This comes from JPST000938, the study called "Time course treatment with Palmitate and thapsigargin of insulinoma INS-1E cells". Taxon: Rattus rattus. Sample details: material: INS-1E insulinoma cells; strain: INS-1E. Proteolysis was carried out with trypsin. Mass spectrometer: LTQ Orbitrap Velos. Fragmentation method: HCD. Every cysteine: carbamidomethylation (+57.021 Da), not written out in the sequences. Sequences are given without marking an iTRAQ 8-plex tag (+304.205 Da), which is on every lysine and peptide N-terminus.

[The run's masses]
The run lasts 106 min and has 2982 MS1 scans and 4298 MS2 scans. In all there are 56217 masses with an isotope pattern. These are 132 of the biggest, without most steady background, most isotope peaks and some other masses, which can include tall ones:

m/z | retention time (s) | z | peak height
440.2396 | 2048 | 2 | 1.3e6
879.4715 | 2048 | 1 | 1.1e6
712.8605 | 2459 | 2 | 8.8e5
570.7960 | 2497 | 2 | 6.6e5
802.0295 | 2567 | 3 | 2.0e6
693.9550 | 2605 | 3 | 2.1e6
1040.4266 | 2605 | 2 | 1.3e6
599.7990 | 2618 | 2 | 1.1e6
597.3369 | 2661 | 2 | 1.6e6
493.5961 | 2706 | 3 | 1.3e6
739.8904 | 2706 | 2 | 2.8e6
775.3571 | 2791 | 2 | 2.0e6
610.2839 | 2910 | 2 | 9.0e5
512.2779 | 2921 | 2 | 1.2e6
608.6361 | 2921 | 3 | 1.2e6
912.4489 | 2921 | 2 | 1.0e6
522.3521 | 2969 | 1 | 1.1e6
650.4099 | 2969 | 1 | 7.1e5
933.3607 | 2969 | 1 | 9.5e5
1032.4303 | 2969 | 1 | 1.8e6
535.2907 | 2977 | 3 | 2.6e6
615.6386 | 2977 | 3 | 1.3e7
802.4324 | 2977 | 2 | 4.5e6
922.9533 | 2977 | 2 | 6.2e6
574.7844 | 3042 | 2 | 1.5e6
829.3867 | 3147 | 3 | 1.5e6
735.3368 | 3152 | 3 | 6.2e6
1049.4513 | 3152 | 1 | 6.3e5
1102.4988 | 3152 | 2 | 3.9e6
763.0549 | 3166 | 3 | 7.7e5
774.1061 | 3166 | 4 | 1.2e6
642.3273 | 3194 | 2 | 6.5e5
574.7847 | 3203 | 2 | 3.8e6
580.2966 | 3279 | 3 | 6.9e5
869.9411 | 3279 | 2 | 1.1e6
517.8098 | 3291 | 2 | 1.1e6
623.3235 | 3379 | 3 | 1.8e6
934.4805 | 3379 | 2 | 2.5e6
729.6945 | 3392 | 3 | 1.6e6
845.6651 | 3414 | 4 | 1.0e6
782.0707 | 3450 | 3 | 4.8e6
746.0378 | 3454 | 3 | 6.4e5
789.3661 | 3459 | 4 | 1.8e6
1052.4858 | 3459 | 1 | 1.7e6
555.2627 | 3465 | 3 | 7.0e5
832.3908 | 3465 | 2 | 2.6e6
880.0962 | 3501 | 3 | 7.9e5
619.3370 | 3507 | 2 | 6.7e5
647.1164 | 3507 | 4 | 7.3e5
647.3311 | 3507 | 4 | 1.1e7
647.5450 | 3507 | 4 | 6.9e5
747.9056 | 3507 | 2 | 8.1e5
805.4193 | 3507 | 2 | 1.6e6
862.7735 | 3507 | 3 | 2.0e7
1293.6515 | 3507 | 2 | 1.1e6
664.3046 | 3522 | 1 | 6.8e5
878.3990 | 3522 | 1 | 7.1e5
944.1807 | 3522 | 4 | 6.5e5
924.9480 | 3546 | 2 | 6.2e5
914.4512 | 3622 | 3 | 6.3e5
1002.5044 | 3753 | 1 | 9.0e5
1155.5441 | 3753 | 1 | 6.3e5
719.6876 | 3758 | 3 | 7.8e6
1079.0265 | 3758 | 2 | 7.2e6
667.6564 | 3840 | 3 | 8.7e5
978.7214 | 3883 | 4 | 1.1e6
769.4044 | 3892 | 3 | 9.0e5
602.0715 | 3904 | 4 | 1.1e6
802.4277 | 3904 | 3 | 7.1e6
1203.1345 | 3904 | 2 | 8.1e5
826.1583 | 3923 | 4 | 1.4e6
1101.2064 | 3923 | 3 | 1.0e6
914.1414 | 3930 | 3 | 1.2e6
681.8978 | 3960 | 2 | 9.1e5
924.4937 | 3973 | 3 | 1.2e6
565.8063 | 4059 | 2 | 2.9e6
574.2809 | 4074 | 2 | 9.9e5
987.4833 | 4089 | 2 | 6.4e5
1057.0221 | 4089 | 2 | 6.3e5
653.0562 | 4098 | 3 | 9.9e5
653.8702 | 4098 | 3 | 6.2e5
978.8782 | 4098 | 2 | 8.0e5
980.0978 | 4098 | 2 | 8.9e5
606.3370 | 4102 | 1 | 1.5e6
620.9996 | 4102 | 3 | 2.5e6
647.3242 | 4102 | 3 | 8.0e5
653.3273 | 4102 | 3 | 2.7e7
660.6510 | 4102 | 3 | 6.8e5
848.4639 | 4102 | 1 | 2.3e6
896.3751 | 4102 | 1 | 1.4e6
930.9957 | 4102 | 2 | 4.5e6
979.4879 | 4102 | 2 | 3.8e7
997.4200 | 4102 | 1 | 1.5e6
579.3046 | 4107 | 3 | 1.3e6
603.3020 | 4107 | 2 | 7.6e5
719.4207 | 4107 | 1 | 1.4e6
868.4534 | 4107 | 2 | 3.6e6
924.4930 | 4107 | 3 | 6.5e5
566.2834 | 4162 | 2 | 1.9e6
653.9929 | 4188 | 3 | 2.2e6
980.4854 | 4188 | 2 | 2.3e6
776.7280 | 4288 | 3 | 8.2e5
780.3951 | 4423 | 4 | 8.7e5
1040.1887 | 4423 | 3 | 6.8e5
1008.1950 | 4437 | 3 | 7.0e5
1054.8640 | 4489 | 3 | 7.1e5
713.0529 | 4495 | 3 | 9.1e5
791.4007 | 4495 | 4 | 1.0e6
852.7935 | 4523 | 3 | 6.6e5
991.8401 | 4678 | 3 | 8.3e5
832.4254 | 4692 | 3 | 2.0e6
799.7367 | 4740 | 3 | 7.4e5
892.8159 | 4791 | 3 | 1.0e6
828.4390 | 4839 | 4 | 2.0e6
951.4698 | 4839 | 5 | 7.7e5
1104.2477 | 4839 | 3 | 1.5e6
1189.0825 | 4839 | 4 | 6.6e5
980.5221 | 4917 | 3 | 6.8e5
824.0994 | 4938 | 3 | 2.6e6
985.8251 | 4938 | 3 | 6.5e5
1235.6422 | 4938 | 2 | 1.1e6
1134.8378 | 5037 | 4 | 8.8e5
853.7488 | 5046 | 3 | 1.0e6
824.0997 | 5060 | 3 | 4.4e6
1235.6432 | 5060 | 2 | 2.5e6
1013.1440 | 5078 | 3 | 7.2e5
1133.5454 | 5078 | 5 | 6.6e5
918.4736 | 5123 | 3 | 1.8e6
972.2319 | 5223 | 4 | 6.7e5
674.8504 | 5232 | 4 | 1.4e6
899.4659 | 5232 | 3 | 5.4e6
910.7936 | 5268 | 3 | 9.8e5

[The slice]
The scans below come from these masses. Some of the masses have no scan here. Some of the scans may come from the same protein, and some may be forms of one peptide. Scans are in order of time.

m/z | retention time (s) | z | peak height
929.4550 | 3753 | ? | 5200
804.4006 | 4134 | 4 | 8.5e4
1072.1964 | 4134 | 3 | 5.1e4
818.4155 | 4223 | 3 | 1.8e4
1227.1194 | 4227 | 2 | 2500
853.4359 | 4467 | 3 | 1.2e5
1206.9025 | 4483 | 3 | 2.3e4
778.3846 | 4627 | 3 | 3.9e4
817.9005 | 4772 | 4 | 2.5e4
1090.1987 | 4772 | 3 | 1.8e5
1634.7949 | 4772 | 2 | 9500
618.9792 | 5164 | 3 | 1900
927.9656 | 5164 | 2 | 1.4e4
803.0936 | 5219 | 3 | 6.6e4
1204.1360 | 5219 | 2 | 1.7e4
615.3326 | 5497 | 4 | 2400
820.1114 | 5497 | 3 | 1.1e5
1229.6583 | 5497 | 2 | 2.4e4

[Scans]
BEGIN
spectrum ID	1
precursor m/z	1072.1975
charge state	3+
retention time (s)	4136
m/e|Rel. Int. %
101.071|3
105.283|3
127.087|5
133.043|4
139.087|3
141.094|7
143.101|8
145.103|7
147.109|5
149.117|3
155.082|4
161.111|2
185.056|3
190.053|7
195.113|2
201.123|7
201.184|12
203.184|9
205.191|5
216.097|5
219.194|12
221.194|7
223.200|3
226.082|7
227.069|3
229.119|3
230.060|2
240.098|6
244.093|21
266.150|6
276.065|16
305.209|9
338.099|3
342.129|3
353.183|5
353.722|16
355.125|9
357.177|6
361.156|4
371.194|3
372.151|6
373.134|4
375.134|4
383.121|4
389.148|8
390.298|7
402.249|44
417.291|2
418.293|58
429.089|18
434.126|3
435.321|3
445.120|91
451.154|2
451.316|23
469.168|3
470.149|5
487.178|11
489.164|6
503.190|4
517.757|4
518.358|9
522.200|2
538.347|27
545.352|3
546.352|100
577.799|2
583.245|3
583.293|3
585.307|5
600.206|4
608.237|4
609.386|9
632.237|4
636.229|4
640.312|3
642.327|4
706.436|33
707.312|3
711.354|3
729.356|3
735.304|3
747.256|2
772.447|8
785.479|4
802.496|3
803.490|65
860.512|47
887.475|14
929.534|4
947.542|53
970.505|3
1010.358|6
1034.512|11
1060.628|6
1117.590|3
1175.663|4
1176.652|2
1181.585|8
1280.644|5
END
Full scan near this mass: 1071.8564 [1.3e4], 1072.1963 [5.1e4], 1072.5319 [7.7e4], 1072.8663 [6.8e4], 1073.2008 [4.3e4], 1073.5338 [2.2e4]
Matched peaks: 451.32: y1, 538.35: y2, 609.39: y3, 706.44: y4, 353.72: y4(2+), 803.49: y5, 402.25: y5(2+), 860.51: y6, 947.54: y7, 1060.63: y8, 1175.66: y9, 418.29: b1, 546.35: b2, 772.45: b4, 887.48: b5, 1034.51: b6, 1181.59: b7, 1280.64: b8, 785.48: y5-H2O, 929.53: y7-H2O, 970.51: b6-CH4SO, 1117.59: b7-CH4SO, 390.30: a1, 518.36: a2, 127.09: internal GP-CO, 155.08: internal GP, 195.11: internal PP, 201.12: internal IS, 216.10: internal NE-CO, 226.08: internal NE-H2O, 229.12: internal DI, 244.09: internal NE, 266.15: internal PPA, 276.07: internal CD, 342.13: internal PED, 353.18: internal PPAS, 355.13: internal EQD-H2O, 357.18: internal INE, 372.15: internal NEQ, 373.13: internal EQD, 375.13: internal VCD, 389.15: internal CDI, 487.18: internal NEQD, 489.16: internal PEDM(ox), 503.19: internal CDIN, 522.20: internal FVCD, 636.23: internal PEDM(ox)F, 735.30: internal PEDM(ox)FV, 101.07: Q immonium, 133.04: C(cam) immonium, 305.21: whole tag, 1176.65: y9 iso1
Potential peptides: {"IQPEDM(ox)FVCDINEQDISGPPASK": "99%"}
Protein: Methylthioribulose-1-phosphate dehydratase (Apip, D3ZUI1, Rattus norvegicus)

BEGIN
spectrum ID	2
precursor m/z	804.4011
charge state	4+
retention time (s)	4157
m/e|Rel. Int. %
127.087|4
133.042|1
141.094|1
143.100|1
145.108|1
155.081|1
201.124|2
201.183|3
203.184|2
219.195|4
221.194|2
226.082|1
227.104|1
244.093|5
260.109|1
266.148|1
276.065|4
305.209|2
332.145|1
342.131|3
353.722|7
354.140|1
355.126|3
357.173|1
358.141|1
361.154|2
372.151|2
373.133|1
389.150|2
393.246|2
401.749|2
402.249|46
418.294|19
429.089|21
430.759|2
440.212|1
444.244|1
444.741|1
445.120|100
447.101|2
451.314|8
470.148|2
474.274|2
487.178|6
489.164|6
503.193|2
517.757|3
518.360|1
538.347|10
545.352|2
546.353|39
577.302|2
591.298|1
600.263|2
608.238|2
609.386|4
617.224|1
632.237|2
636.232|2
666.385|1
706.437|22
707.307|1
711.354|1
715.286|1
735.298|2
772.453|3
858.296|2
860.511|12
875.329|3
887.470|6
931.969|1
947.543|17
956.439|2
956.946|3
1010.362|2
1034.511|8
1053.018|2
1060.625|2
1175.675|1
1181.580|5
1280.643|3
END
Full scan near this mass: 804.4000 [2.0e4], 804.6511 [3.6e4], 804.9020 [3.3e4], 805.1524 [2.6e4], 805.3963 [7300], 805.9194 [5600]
The same neutral mass as scan 1, at another charge and at about the same time. The peaks in common include scan 1's y2, y3, y4, y4(2+), y5(2+), y6, y7 and y8.
Matched peaks: 451.31: y1, 538.35: y2, 609.39: y3, 706.44: y4, 353.72: y4(2+), 402.25: y5(2+), 860.51: y6, 430.76: y6(2+), 947.54: y7, 474.27: y7(2+), 1060.63: y8, 418.29: b1, 546.35: b2, 772.45: b4, 887.47: b5, 1034.51: b6, 1181.58: b7, 1280.64: b8, 393.25: y5-H2O(2+), 518.36: a2, 127.09: internal GP-CO, 155.08: internal GP, 201.12: internal IS, 226.08: internal NE-H2O, 227.10: internal PE, 244.09: internal NE, 260.11: internal VC, 266.15: internal PPA, 276.07: internal CD, 342.13: internal PED, 354.14: internal NEQ-H2O, 355.13: internal EQD-H2O, 357.17: internal INE, 372.15: internal NEQ, 373.13: internal EQD, 389.15: internal CDI, 487.18: internal NEQD, 489.16: internal PEDM(ox), 503.19: internal CDIN, 636.23: internal PEDM(ox)F, 735.30: internal PEDM(ox)FV, 133.04: C(cam) immonium, 305.21: whole tag
Potential peptides: {"IQPEDM(ox)FVCDINEQDISGPPASK": "99%"}
Protein: Methylthioribulose-1-phosphate dehydratase (Apip, D3ZUI1, Rattus norvegicus)

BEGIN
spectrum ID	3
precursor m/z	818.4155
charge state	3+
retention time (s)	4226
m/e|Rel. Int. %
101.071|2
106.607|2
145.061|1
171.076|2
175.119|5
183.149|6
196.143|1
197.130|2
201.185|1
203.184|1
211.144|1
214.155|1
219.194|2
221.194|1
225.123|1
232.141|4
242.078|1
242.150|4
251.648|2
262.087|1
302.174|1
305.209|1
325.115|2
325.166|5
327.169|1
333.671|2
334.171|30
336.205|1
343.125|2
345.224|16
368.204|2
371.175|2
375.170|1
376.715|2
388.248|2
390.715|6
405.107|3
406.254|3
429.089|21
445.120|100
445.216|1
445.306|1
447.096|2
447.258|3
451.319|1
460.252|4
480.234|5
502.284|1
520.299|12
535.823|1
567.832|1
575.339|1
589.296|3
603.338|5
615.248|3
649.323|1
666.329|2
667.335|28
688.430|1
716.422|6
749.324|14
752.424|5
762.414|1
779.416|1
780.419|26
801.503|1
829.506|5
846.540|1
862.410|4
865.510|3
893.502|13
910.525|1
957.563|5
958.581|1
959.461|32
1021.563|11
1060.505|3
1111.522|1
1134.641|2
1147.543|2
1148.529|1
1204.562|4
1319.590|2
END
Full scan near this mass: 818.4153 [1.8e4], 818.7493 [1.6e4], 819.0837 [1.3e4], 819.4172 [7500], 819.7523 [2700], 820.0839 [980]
Matched peaks: 175.12: y1, 232.14: y2, 345.22: y3, 460.25: y4, 589.30: y5, 749.32: y6, 375.17: y6(2+), 862.41: y7, 959.46: y8, 480.23: y8(2+), 1060.51: y9, 1147.54: y10, 1204.56: y11, 1319.59: y12, 406.25: b1, 520.30: b2, 667.34: b3, 780.42: b4, 893.50: b5, 1021.56: b6, 1134.64: b7, 502.28: b2-H2O, 603.34: b3-CH4SO, 649.32: b3-H2O, 716.42: b4-CH4SO, 762.41: b4-H2O, 829.51: b5-CH4SO, 957.56: b6-CH4SO, 752.42: a4, 865.51: a5, 145.06: internal GS, 183.15: internal PI-CO, 211.14: internal PI, 214.16: internal LQ-CO, 242.15: internal LQ, 262.09: internal NM(ox), 371.18: internal PIC, 405.11: internal CED, 615.25: internal PICED, 101.07: Q immonium, 305.21: whole tag, 958.58: b6-CH4SO iso1, 1148.53: y10 iso1
Potential peptides: {"TNM(ox)LLQLDGSTPICEDIGR": "99%"}
Protein: Mitochondrial-processing peptidase subunit beta (Pmpcb, Q03346, Rattus norvegicus)

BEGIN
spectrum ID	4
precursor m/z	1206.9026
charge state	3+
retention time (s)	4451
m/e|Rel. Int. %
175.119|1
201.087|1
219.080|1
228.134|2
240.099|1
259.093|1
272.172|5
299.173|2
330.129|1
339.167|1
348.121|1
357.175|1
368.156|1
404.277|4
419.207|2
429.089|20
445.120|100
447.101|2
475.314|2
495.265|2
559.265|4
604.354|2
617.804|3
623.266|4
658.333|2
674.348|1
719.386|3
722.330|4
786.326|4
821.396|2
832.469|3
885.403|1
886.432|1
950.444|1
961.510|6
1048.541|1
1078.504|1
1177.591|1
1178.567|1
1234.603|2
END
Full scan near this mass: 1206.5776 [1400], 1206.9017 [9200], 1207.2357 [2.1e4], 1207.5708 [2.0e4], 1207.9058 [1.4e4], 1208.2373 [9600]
Matched peaks: 175.12: y1, 272.17: y2, 623.27: y5, 786.33: y6, 885.40: y7, 404.28: b1, 475.31: b2, 604.35: b3, 719.39: b4, 832.47: b5, 961.51: b6, 1048.54: b7, 1177.59: b8, 1234.60: b9
Potential peptides: {"VAEDLESEGLM(ox)AEEVQAVQQQEVYGMM(diox)PR": "45%", "VAEDLESEGLM(ox)AEEVQAVQQQEVYGM(diox)MPR": "40%"}
Protein: Spectrin alpha chain, non-erythrocytic 1 (Sptan1, P16086, Rattus norvegicus)

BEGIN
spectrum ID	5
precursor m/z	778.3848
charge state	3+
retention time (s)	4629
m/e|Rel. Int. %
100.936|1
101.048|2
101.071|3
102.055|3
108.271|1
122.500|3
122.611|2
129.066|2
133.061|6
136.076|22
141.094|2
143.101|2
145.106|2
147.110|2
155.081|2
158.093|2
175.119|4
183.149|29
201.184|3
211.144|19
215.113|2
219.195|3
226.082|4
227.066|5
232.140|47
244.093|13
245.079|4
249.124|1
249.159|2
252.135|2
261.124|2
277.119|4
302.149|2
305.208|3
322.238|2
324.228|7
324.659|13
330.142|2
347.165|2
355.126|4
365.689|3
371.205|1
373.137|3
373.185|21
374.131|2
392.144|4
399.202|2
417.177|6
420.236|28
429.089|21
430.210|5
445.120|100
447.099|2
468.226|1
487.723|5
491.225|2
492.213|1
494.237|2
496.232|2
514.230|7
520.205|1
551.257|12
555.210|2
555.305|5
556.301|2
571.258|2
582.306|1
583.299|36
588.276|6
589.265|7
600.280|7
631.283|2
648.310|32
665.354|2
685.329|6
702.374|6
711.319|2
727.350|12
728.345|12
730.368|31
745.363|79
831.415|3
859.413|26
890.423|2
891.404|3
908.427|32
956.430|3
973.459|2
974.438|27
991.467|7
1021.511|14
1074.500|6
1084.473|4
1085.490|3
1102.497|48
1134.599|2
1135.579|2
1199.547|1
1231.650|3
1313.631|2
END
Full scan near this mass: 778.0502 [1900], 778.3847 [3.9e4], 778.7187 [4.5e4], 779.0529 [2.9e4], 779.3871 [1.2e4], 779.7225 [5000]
Matched peaks: 175.12: y1, 232.14: y2, 347.17: y3, 494.24: y4, 551.26: y5, 648.31: y6, 324.66: y6(2+), 745.36: y7, 373.19: y7(2+), 908.43: y8, 1021.51: y9, 1134.60: y10, 1231.65: y11, 420.24: b1, 583.30: b2, 730.37: b3, 859.41: b4, 974.44: b5, 1102.50: b6, 1199.55: b7, 158.09: y1-NH3, 215.11: y2-NH3, 330.14: y3-NH3, 631.28: y6-NH3, 727.35: y7-H2O, 728.35: y7-NH3, 890.42: y8-H2O, 891.40: y8-NH3, 956.43: b5-H2O, 555.31: a2, 702.37: a3, 831.42: a4, 1074.50: a6, 155.08: internal PG, 183.15: internal PL-CO, 211.14: internal PL, 227.07: internal ED-H2O, 244.09: internal DQ, 245.08: internal ED, 249.12: internal FE-CO, 252.14: internal PPG, 261.12: internal YP, 277.12: internal FE, 302.15: internal PGF, 324.23: internal PLL, 355.13: internal EDQ-H2O, 373.14: internal EDQ, 374.13: internal FED-H2O, 392.14: internal FED, 399.20: internal PPGF, 417.18: internal PGFD, 514.23: internal PPGFD, 520.21: internal FEDQ, 555.21: internal YFED, 571.26: internal PPGFDG, 101.07: Q immonium, 102.06: E immonium, 136.08: Y immonium, 305.21: whole tag, 556.30: a2 iso1
Potential peptides: {"DYFEDQPLLYPPGFDGR": "99%"}
Protein: Probable tRNA(His) guanylyltransferase (Thg1l, Q5M965, Rattus norvegicus)

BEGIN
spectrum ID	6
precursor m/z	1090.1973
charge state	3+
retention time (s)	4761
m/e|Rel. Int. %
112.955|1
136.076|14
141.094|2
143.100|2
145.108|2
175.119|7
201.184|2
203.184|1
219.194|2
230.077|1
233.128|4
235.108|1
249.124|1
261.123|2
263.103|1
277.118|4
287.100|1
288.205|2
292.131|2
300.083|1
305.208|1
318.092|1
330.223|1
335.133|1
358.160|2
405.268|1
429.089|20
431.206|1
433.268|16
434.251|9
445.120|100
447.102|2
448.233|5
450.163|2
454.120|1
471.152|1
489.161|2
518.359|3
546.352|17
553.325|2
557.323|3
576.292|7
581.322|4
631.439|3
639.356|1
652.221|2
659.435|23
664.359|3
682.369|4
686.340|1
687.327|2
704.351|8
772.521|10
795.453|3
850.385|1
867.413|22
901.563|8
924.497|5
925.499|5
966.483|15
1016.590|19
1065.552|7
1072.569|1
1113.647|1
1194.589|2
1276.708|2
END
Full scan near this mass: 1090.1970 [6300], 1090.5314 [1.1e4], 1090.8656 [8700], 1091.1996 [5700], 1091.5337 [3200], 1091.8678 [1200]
Matched peaks: 175.12: y1, 288.21: y2, 448.23: y3, 576.29: y4, 704.35: y5, 867.41: y6, 966.48: y7, 1065.55: y8, 1194.59: y9, 433.27: b1, 546.35: b2, 659.44: b3, 772.52: b4, 901.56: b5, 1016.59: b6, 1113.65: b7, 1276.71: b8, 431.21: y3-NH3, 687.33: y5-NH3, 850.39: y6-NH3, 518.36: a2, 631.44: a3, 230.08: internal ND, 233.13: internal PY-CO, 235.11: internal DF-CO, 249.12: internal FE-CO, 261.12: internal PY, 263.10: internal DF, 277.12: internal FE, 287.10: internal GND, 292.13: internal YQ, 300.08: internal DSD-H2O, 318.09: internal DSD, 335.13: internal YGN, 358.16: internal IED, 450.16: internal YGND, 136.08: Y immonium, 305.21: whole tag
Potential peptides: {"QLIIEDPYYGNDSDFEVVYQQCLR": "99%"}
Protein: Low molecular weight phosphotyrosine protein phosphatase (Acp1, P41498, Rattus norvegicus)

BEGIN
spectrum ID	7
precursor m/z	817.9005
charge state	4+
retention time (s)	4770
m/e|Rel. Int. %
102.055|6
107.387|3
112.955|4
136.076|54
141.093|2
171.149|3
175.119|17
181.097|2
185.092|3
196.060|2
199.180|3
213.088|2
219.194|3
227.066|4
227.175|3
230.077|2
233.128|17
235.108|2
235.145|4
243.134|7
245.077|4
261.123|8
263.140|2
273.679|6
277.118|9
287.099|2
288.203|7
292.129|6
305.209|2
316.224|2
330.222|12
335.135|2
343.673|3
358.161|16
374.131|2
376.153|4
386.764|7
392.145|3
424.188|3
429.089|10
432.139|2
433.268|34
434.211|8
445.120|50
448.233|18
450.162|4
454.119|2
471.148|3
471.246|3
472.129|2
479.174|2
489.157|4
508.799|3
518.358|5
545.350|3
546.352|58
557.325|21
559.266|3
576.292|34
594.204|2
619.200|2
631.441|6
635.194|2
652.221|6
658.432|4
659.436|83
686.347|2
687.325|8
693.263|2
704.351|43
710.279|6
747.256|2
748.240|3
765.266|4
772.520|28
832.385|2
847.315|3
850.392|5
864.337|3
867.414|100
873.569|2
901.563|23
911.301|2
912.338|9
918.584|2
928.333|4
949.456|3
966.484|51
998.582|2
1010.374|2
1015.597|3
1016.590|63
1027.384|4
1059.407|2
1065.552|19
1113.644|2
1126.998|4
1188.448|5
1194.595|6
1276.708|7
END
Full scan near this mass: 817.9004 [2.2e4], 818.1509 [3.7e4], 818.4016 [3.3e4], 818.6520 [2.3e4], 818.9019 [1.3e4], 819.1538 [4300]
Same neutral mass as scan 6, at another charge and at about the same time. The peaks in common include that scan's y2, y3, y4, y5, y6, y7, y8 and y9.
Matched peaks: 175.12: y1, 288.20: y2, 448.23: y3, 576.29: y4, 704.35: y5, 867.41: y6, 434.21: y6(2+), 966.48: y7, 1065.55: y8, 1194.60: y9, 1127.00: y18(2+), 433.27: b1, 546.35: b2, 659.44: b3, 772.52: b4, 901.56: b5, 1016.59: b6, 1113.64: b7, 1276.71: b8, 559.27: y4-NH3, 687.33: y5-NH3, 850.39: y6-NH3, 949.46: y7-NH3, 998.58: b6-H2O, 518.36: a2, 631.44: a3, 873.57: a5, 185.09: internal DP-CO, 199.18: internal LI-CO, 213.09: internal DP, 227.07: internal ED-H2O, 227.18: internal LI, 230.08: internal ND, 233.13: internal PY-CO, 235.15: internal VY-CO, 243.13: internal IE, 245.08: internal ED, 261.12: internal PY, 263.14: internal VY, 277.12: internal FE, 287.10: internal GND, 292.13: internal YQ, 335.14: internal YGN, 358.16: internal IED, 374.13: internal GNDS, 376.15: internal DPY, 392.15: internal DFE, 424.19: internal PYY, 432.14: internal NDSD, 450.16: internal YGND, 471.25: internal IIED, 479.17: internal SDFE, 710.28: internal PYYGND, 102.06: E immonium, 136.08: Y immonium, 305.21: whole tag
Potential peptides: {"QLIIEDPYYGNDSDFEVVYQQCLR": "99%"}
Protein: Low molecular weight phosphotyrosine protein phosphatase (Acp1, P41498, Rattus norvegicus)

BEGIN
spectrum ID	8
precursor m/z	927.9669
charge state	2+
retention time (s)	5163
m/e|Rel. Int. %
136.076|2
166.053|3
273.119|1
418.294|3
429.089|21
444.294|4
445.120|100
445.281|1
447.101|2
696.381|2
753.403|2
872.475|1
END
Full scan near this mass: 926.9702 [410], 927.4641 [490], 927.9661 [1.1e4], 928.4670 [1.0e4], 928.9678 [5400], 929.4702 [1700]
Matched peaks: 166.05: y1, 418.29: b1, 696.38: b3, 753.40: b4, 136.08: Y immonium
Potential peptides: {"LYDGFQYLTNGIM(ox)": "90%"}
Protein: Phosphatidylinositol 4-kinase beta (Pi4kb, O08561, Rattus norvegicus)

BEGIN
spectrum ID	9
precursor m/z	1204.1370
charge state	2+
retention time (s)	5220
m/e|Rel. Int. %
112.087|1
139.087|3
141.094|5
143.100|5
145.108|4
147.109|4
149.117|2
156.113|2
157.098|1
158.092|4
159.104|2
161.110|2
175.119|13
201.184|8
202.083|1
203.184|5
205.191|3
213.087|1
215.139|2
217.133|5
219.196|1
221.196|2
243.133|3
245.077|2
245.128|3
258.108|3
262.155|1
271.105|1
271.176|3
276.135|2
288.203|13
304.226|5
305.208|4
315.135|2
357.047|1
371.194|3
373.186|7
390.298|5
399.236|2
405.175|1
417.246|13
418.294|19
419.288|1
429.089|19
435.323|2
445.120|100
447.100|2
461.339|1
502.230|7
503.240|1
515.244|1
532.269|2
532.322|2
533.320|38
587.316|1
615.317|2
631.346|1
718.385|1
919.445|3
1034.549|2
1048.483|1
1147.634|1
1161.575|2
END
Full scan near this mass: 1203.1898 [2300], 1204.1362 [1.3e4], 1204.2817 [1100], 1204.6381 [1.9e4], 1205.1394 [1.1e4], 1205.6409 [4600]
Matched peaks: 175.12: y1, 288.20: y2, 417.25: y3, 532.27: y4, 631.35: y5, 718.39: y6, 919.45: y8, 1048.48: y9, 1161.58: y10, 418.29: b1, 533.32: b2, 1034.55: b6, 1147.63: b7, 158.09: y1-NH3, 271.18: y2-NH3, 399.24: y3-H2O, 515.24: y4-NH3, 390.30: a1, 371.19: internal QEL, 373.19: internal PFQ, 405.18: internal FQE, 502.23: internal PFQE, 615.32: internal PFQEL, 112.09: R-NH3 immonium, 305.21: whole tag, 503.24: internal PFQE iso1
Potential peptides: {"LDPFQELVLESNSVDELR": "99%"}
Protein: Ubiquitin carboxyl-terminal hydrolase 47 (Usp47, A0A8I6A571, Rattus norvegicus)

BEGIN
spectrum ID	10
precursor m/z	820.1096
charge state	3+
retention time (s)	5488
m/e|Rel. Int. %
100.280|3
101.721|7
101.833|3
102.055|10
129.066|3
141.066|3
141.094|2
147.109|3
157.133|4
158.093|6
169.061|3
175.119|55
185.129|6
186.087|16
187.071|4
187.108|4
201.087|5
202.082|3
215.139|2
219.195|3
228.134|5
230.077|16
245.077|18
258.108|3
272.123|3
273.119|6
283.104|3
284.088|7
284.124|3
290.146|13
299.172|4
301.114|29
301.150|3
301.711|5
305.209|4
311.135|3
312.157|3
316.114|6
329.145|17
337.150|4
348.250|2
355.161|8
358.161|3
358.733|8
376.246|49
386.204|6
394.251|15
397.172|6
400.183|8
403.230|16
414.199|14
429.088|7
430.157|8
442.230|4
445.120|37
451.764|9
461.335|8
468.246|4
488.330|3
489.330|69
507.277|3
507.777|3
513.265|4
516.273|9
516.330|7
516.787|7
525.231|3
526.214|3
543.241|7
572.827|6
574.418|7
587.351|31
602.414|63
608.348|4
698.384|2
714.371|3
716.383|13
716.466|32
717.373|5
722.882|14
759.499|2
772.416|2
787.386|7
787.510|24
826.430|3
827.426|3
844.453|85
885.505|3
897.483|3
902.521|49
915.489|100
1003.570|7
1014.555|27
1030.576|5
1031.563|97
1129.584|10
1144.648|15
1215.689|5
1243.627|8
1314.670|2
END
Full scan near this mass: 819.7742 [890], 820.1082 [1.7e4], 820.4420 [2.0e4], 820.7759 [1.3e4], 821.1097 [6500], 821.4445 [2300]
Matched peaks: 175.12: y1, 290.15: y2, 403.23: y3, 587.35: y5, 716.38: y6, 844.45: y8, 915.49: y9, 1014.56: y10, 507.78: y10(2+), 1129.58: y11, 1243.63: y12, 1314.67: y13, 714.37: y14(2+), 376.25: b1, 489.33: b2, 602.41: b3, 716.47: b4, 787.51: b5, 902.52: b6, 1031.56: b7, 1144.65: b8, 1215.69: b9, 158.09: y1-NH3, 273.12: y2-NH3, 386.20: y3-NH3, 698.38: y6-H2O, 826.43: y8-H2O, 827.43: y8-NH3, 897.48: y9-H2O, 885.51: b6-NH3, 348.25: a1, 461.34: a2, 574.42: a3, 759.50: a5, 1003.57: a7, 129.07: internal AG, 157.13: internal LA-CO, 185.13: internal LA, 186.09: internal NA, 187.07: internal AD, 201.09: internal AE, 202.08: internal ND-CO, 228.13: internal IN, 230.08: internal ND, 245.08: internal DE, 258.11: internal GAE, 272.12: internal AEA, 299.17: internal INA, 301.11: internal NAD, 316.11: internal ADE, 329.15: internal NDV, 358.16: internal DEL, 400.18: internal ANDV, 414.20: internal INAD, 430.16: internal NADE, 102.06: E immonium, 305.21: whole tag
Potential peptides: {"ALINADELANDVAGAEALLDR": "99%"}
Protein: Spectrin alpha chain, non-erythrocytic 1 (Sptan1, P16086, Rattus norvegicus)

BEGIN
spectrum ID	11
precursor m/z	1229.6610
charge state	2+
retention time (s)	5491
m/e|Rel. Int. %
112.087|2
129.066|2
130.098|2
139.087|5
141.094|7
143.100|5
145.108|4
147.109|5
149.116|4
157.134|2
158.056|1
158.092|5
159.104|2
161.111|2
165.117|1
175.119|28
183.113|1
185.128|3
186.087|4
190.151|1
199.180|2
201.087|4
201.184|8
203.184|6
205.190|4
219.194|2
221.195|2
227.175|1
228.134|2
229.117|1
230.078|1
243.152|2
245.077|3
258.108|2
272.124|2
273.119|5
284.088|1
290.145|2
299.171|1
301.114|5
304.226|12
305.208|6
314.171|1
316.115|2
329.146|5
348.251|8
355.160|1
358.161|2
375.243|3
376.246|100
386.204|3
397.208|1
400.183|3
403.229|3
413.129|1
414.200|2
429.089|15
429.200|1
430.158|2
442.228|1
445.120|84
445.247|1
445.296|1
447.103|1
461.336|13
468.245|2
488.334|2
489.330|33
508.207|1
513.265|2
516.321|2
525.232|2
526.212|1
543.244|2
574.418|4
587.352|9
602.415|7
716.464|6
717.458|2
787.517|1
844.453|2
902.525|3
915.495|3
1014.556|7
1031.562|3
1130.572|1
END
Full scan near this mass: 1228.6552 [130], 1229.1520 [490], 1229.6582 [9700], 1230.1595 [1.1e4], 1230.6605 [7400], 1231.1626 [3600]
Same neutral mass as scan 10, in a different charge state and at about the same time. Shared peaks include that scan's b7, y1, y2, y3, y5, y8, y9 and y10.
Matched peaks: 175.12: y1, 290.15: y2, 403.23: y3, 516.32: y4, 587.35: y5, 844.45: y8, 915.50: y9, 1014.56: y10, 376.25: b1, 489.33: b2, 602.42: b3, 716.46: b4, 787.52: b5, 902.53: b6, 1031.56: b7, 158.09: y1-NH3, 273.12: y2-NH3, 386.20: y3-NH3, 348.25: a1, 461.34: a2, 574.42: a3, 129.07: internal AG, 157.13: internal LA-CO, 185.13: internal LA, 186.09: internal NA, 199.18: internal LI-CO, 201.09: internal AE, 227.18: internal LI, 228.13: internal IN, 229.12: internal LD, 230.08: internal ND, 245.08: internal DE, 258.11: internal GAE, 272.12: internal AEA, 299.17: internal INA, 301.11: internal NAD, 314.17: internal ELA, 316.12: internal ADE, 329.15: internal NDV, 358.16: internal DEL, 400.18: internal ANDV, 414.20: internal INAD, 429.20: internal ADEL, 430.16: internal NADE, 112.09: R-NH3 immonium, 305.21: whole tag, 717.46: b4 iso1
Potential peptides: {"ALINADELANDVAGAEALLDR": "99%"}
Protein: Spectrin alpha chain, non-erythrocytic 1 (Sptan1, P16086, Rattus norvegicus)

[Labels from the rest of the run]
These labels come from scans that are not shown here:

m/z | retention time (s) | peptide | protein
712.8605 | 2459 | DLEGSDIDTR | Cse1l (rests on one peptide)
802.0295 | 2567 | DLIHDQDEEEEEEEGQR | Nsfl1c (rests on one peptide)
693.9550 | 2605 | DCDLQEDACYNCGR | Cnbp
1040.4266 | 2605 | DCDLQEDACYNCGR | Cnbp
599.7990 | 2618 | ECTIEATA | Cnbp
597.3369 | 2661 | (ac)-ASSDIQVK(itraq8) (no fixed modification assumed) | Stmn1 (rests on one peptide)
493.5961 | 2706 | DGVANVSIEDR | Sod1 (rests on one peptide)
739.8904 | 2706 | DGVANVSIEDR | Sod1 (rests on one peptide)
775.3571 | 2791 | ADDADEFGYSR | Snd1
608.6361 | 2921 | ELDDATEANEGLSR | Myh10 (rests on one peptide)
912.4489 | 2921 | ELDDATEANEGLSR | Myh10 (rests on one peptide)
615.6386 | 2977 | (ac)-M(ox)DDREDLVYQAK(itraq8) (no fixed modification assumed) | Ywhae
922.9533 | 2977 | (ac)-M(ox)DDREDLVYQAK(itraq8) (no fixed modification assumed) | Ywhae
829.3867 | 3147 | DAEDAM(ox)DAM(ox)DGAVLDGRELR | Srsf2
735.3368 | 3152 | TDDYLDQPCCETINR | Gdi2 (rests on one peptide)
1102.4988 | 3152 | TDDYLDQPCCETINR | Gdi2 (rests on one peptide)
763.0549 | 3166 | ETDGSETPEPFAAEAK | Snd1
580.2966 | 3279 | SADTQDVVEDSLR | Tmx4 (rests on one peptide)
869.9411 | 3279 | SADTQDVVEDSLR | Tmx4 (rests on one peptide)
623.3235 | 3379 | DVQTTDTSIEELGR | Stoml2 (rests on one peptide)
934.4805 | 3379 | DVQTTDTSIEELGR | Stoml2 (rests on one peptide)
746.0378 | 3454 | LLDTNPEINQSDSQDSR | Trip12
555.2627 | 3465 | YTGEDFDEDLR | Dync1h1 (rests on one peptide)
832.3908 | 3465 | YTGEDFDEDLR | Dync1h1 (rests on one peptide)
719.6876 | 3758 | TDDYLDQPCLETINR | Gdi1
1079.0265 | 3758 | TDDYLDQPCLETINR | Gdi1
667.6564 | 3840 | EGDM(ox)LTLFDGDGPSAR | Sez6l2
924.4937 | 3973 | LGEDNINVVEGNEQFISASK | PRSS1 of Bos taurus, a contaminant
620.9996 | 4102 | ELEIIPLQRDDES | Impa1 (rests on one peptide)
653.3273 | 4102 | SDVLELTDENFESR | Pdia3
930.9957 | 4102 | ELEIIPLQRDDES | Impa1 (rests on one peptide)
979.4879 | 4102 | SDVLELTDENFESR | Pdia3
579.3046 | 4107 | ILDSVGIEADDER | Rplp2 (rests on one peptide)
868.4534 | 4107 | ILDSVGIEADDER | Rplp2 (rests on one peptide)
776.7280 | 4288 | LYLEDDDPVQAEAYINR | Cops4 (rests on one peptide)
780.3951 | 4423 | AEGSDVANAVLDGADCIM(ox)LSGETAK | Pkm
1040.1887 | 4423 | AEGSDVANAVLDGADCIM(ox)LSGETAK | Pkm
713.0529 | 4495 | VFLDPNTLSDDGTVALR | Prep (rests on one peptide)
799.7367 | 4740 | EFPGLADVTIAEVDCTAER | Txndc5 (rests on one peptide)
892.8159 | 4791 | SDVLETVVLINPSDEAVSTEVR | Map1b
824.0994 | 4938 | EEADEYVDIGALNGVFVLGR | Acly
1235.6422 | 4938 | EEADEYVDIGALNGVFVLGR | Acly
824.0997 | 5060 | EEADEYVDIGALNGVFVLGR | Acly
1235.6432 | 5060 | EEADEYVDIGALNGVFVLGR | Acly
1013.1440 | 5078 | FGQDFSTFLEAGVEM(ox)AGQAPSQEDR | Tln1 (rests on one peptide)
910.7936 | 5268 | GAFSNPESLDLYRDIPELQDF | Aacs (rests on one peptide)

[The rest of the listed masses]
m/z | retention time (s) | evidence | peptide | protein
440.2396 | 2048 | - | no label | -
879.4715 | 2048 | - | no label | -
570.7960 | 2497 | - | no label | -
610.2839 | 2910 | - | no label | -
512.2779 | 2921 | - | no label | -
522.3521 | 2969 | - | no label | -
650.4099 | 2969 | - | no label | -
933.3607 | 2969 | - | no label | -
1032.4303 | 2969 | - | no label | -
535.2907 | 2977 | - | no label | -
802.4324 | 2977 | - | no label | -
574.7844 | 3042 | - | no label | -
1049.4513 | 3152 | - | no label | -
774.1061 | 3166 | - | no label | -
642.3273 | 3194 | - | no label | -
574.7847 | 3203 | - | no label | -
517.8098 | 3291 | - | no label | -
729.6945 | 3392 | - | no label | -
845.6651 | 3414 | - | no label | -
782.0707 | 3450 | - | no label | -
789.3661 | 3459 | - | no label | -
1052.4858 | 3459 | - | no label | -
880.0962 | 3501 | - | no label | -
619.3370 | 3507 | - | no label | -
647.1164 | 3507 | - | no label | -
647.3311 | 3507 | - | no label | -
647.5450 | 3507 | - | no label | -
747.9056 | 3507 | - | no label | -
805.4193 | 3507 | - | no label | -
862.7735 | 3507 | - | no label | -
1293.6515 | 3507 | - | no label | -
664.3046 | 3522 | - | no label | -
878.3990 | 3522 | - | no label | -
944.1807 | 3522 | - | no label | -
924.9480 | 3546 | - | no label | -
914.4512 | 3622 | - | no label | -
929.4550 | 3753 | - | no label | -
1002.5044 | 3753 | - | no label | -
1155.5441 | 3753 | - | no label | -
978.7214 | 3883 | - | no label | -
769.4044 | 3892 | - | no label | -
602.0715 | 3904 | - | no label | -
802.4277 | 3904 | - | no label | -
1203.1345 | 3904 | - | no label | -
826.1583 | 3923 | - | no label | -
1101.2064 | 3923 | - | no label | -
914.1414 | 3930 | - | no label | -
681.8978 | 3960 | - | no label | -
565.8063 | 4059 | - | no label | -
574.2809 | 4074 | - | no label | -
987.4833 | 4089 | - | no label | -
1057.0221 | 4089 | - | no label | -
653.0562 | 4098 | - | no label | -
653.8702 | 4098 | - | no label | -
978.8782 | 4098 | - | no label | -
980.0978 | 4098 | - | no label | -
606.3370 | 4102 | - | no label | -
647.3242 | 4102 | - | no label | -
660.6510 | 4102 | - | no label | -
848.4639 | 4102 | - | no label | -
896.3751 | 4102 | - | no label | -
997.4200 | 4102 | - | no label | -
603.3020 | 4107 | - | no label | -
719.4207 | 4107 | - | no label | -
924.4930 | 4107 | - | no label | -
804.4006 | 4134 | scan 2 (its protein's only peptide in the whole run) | IQPEDM(ox)FVCDINEQDISGPPASK | Apip (rests on one peptide)
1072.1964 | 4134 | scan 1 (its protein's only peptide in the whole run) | IQPEDM(ox)FVCDINEQDISGPPASK | Apip (rests on one peptide)
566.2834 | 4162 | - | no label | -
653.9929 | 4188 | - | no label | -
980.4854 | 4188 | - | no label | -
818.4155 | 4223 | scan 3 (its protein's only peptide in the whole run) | TNM(ox)LLQLDGSTPICEDIGR | Pmpcb (rests on one peptide)
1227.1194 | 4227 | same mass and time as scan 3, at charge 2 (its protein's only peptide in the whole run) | TNM(ox)LLQLDGSTPICEDIGR | Pmpcb (rests on one peptide)
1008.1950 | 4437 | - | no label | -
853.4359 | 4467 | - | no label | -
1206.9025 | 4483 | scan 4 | VAEDLESEGLM(ox)AEEVQAVQQQEVYGMM(diox)PR (site uncertain) | Sptan1
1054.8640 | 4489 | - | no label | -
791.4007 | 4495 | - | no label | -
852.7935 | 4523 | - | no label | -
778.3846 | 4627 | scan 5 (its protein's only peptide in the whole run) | DYFEDQPLLYPPGFDGR | Thg1l (rests on one peptide)
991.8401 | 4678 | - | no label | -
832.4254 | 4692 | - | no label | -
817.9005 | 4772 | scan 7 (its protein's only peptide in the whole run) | QLIIEDPYYGNDSDFEVVYQQCLR | Acp1 (rests on one peptide)
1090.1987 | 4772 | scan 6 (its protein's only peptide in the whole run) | QLIIEDPYYGNDSDFEVVYQQCLR | Acp1 (rests on one peptide)
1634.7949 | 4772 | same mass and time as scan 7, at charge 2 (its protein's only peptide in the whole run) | QLIIEDPYYGNDSDFEVVYQQCLR | Acp1 (rests on one peptide)
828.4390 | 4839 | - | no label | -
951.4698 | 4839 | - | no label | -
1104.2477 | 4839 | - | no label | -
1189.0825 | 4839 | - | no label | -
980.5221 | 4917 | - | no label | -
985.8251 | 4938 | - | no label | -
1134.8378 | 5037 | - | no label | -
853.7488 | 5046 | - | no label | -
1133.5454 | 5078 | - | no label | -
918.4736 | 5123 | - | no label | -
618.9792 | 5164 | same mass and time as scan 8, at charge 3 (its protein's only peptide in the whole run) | LYDGFQYLTNGIM(ox) | Pi4kb (rests on one peptide)
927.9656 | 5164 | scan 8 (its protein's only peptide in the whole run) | LYDGFQYLTNGIM(ox) | Pi4kb (rests on one peptide)
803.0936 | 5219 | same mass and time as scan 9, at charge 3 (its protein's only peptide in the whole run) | LDPFQELVLESNSVDELR | Usp47 (rests on one peptide)
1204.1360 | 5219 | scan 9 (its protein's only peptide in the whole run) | LDPFQELVLESNSVDELR | Usp47 (rests on one peptide)
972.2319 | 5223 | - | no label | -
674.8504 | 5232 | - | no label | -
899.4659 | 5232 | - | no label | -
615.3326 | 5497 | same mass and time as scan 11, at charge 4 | ALINADELANDVAGAEALLDR | Sptan1
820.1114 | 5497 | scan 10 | ALINADELANDVAGAEALLDR | Sptan1
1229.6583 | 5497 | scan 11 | ALINADELANDVAGAEALLDR | Sptan1

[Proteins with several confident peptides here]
- Scans 4, 10 and 11: 2 peptides of Spectrin alpha chain, non-erythrocytic 1 (Sptan1, P16086, Rattus norvegicus). These scans cover residues 382-402 and 1153-1181 of its 2472 residues.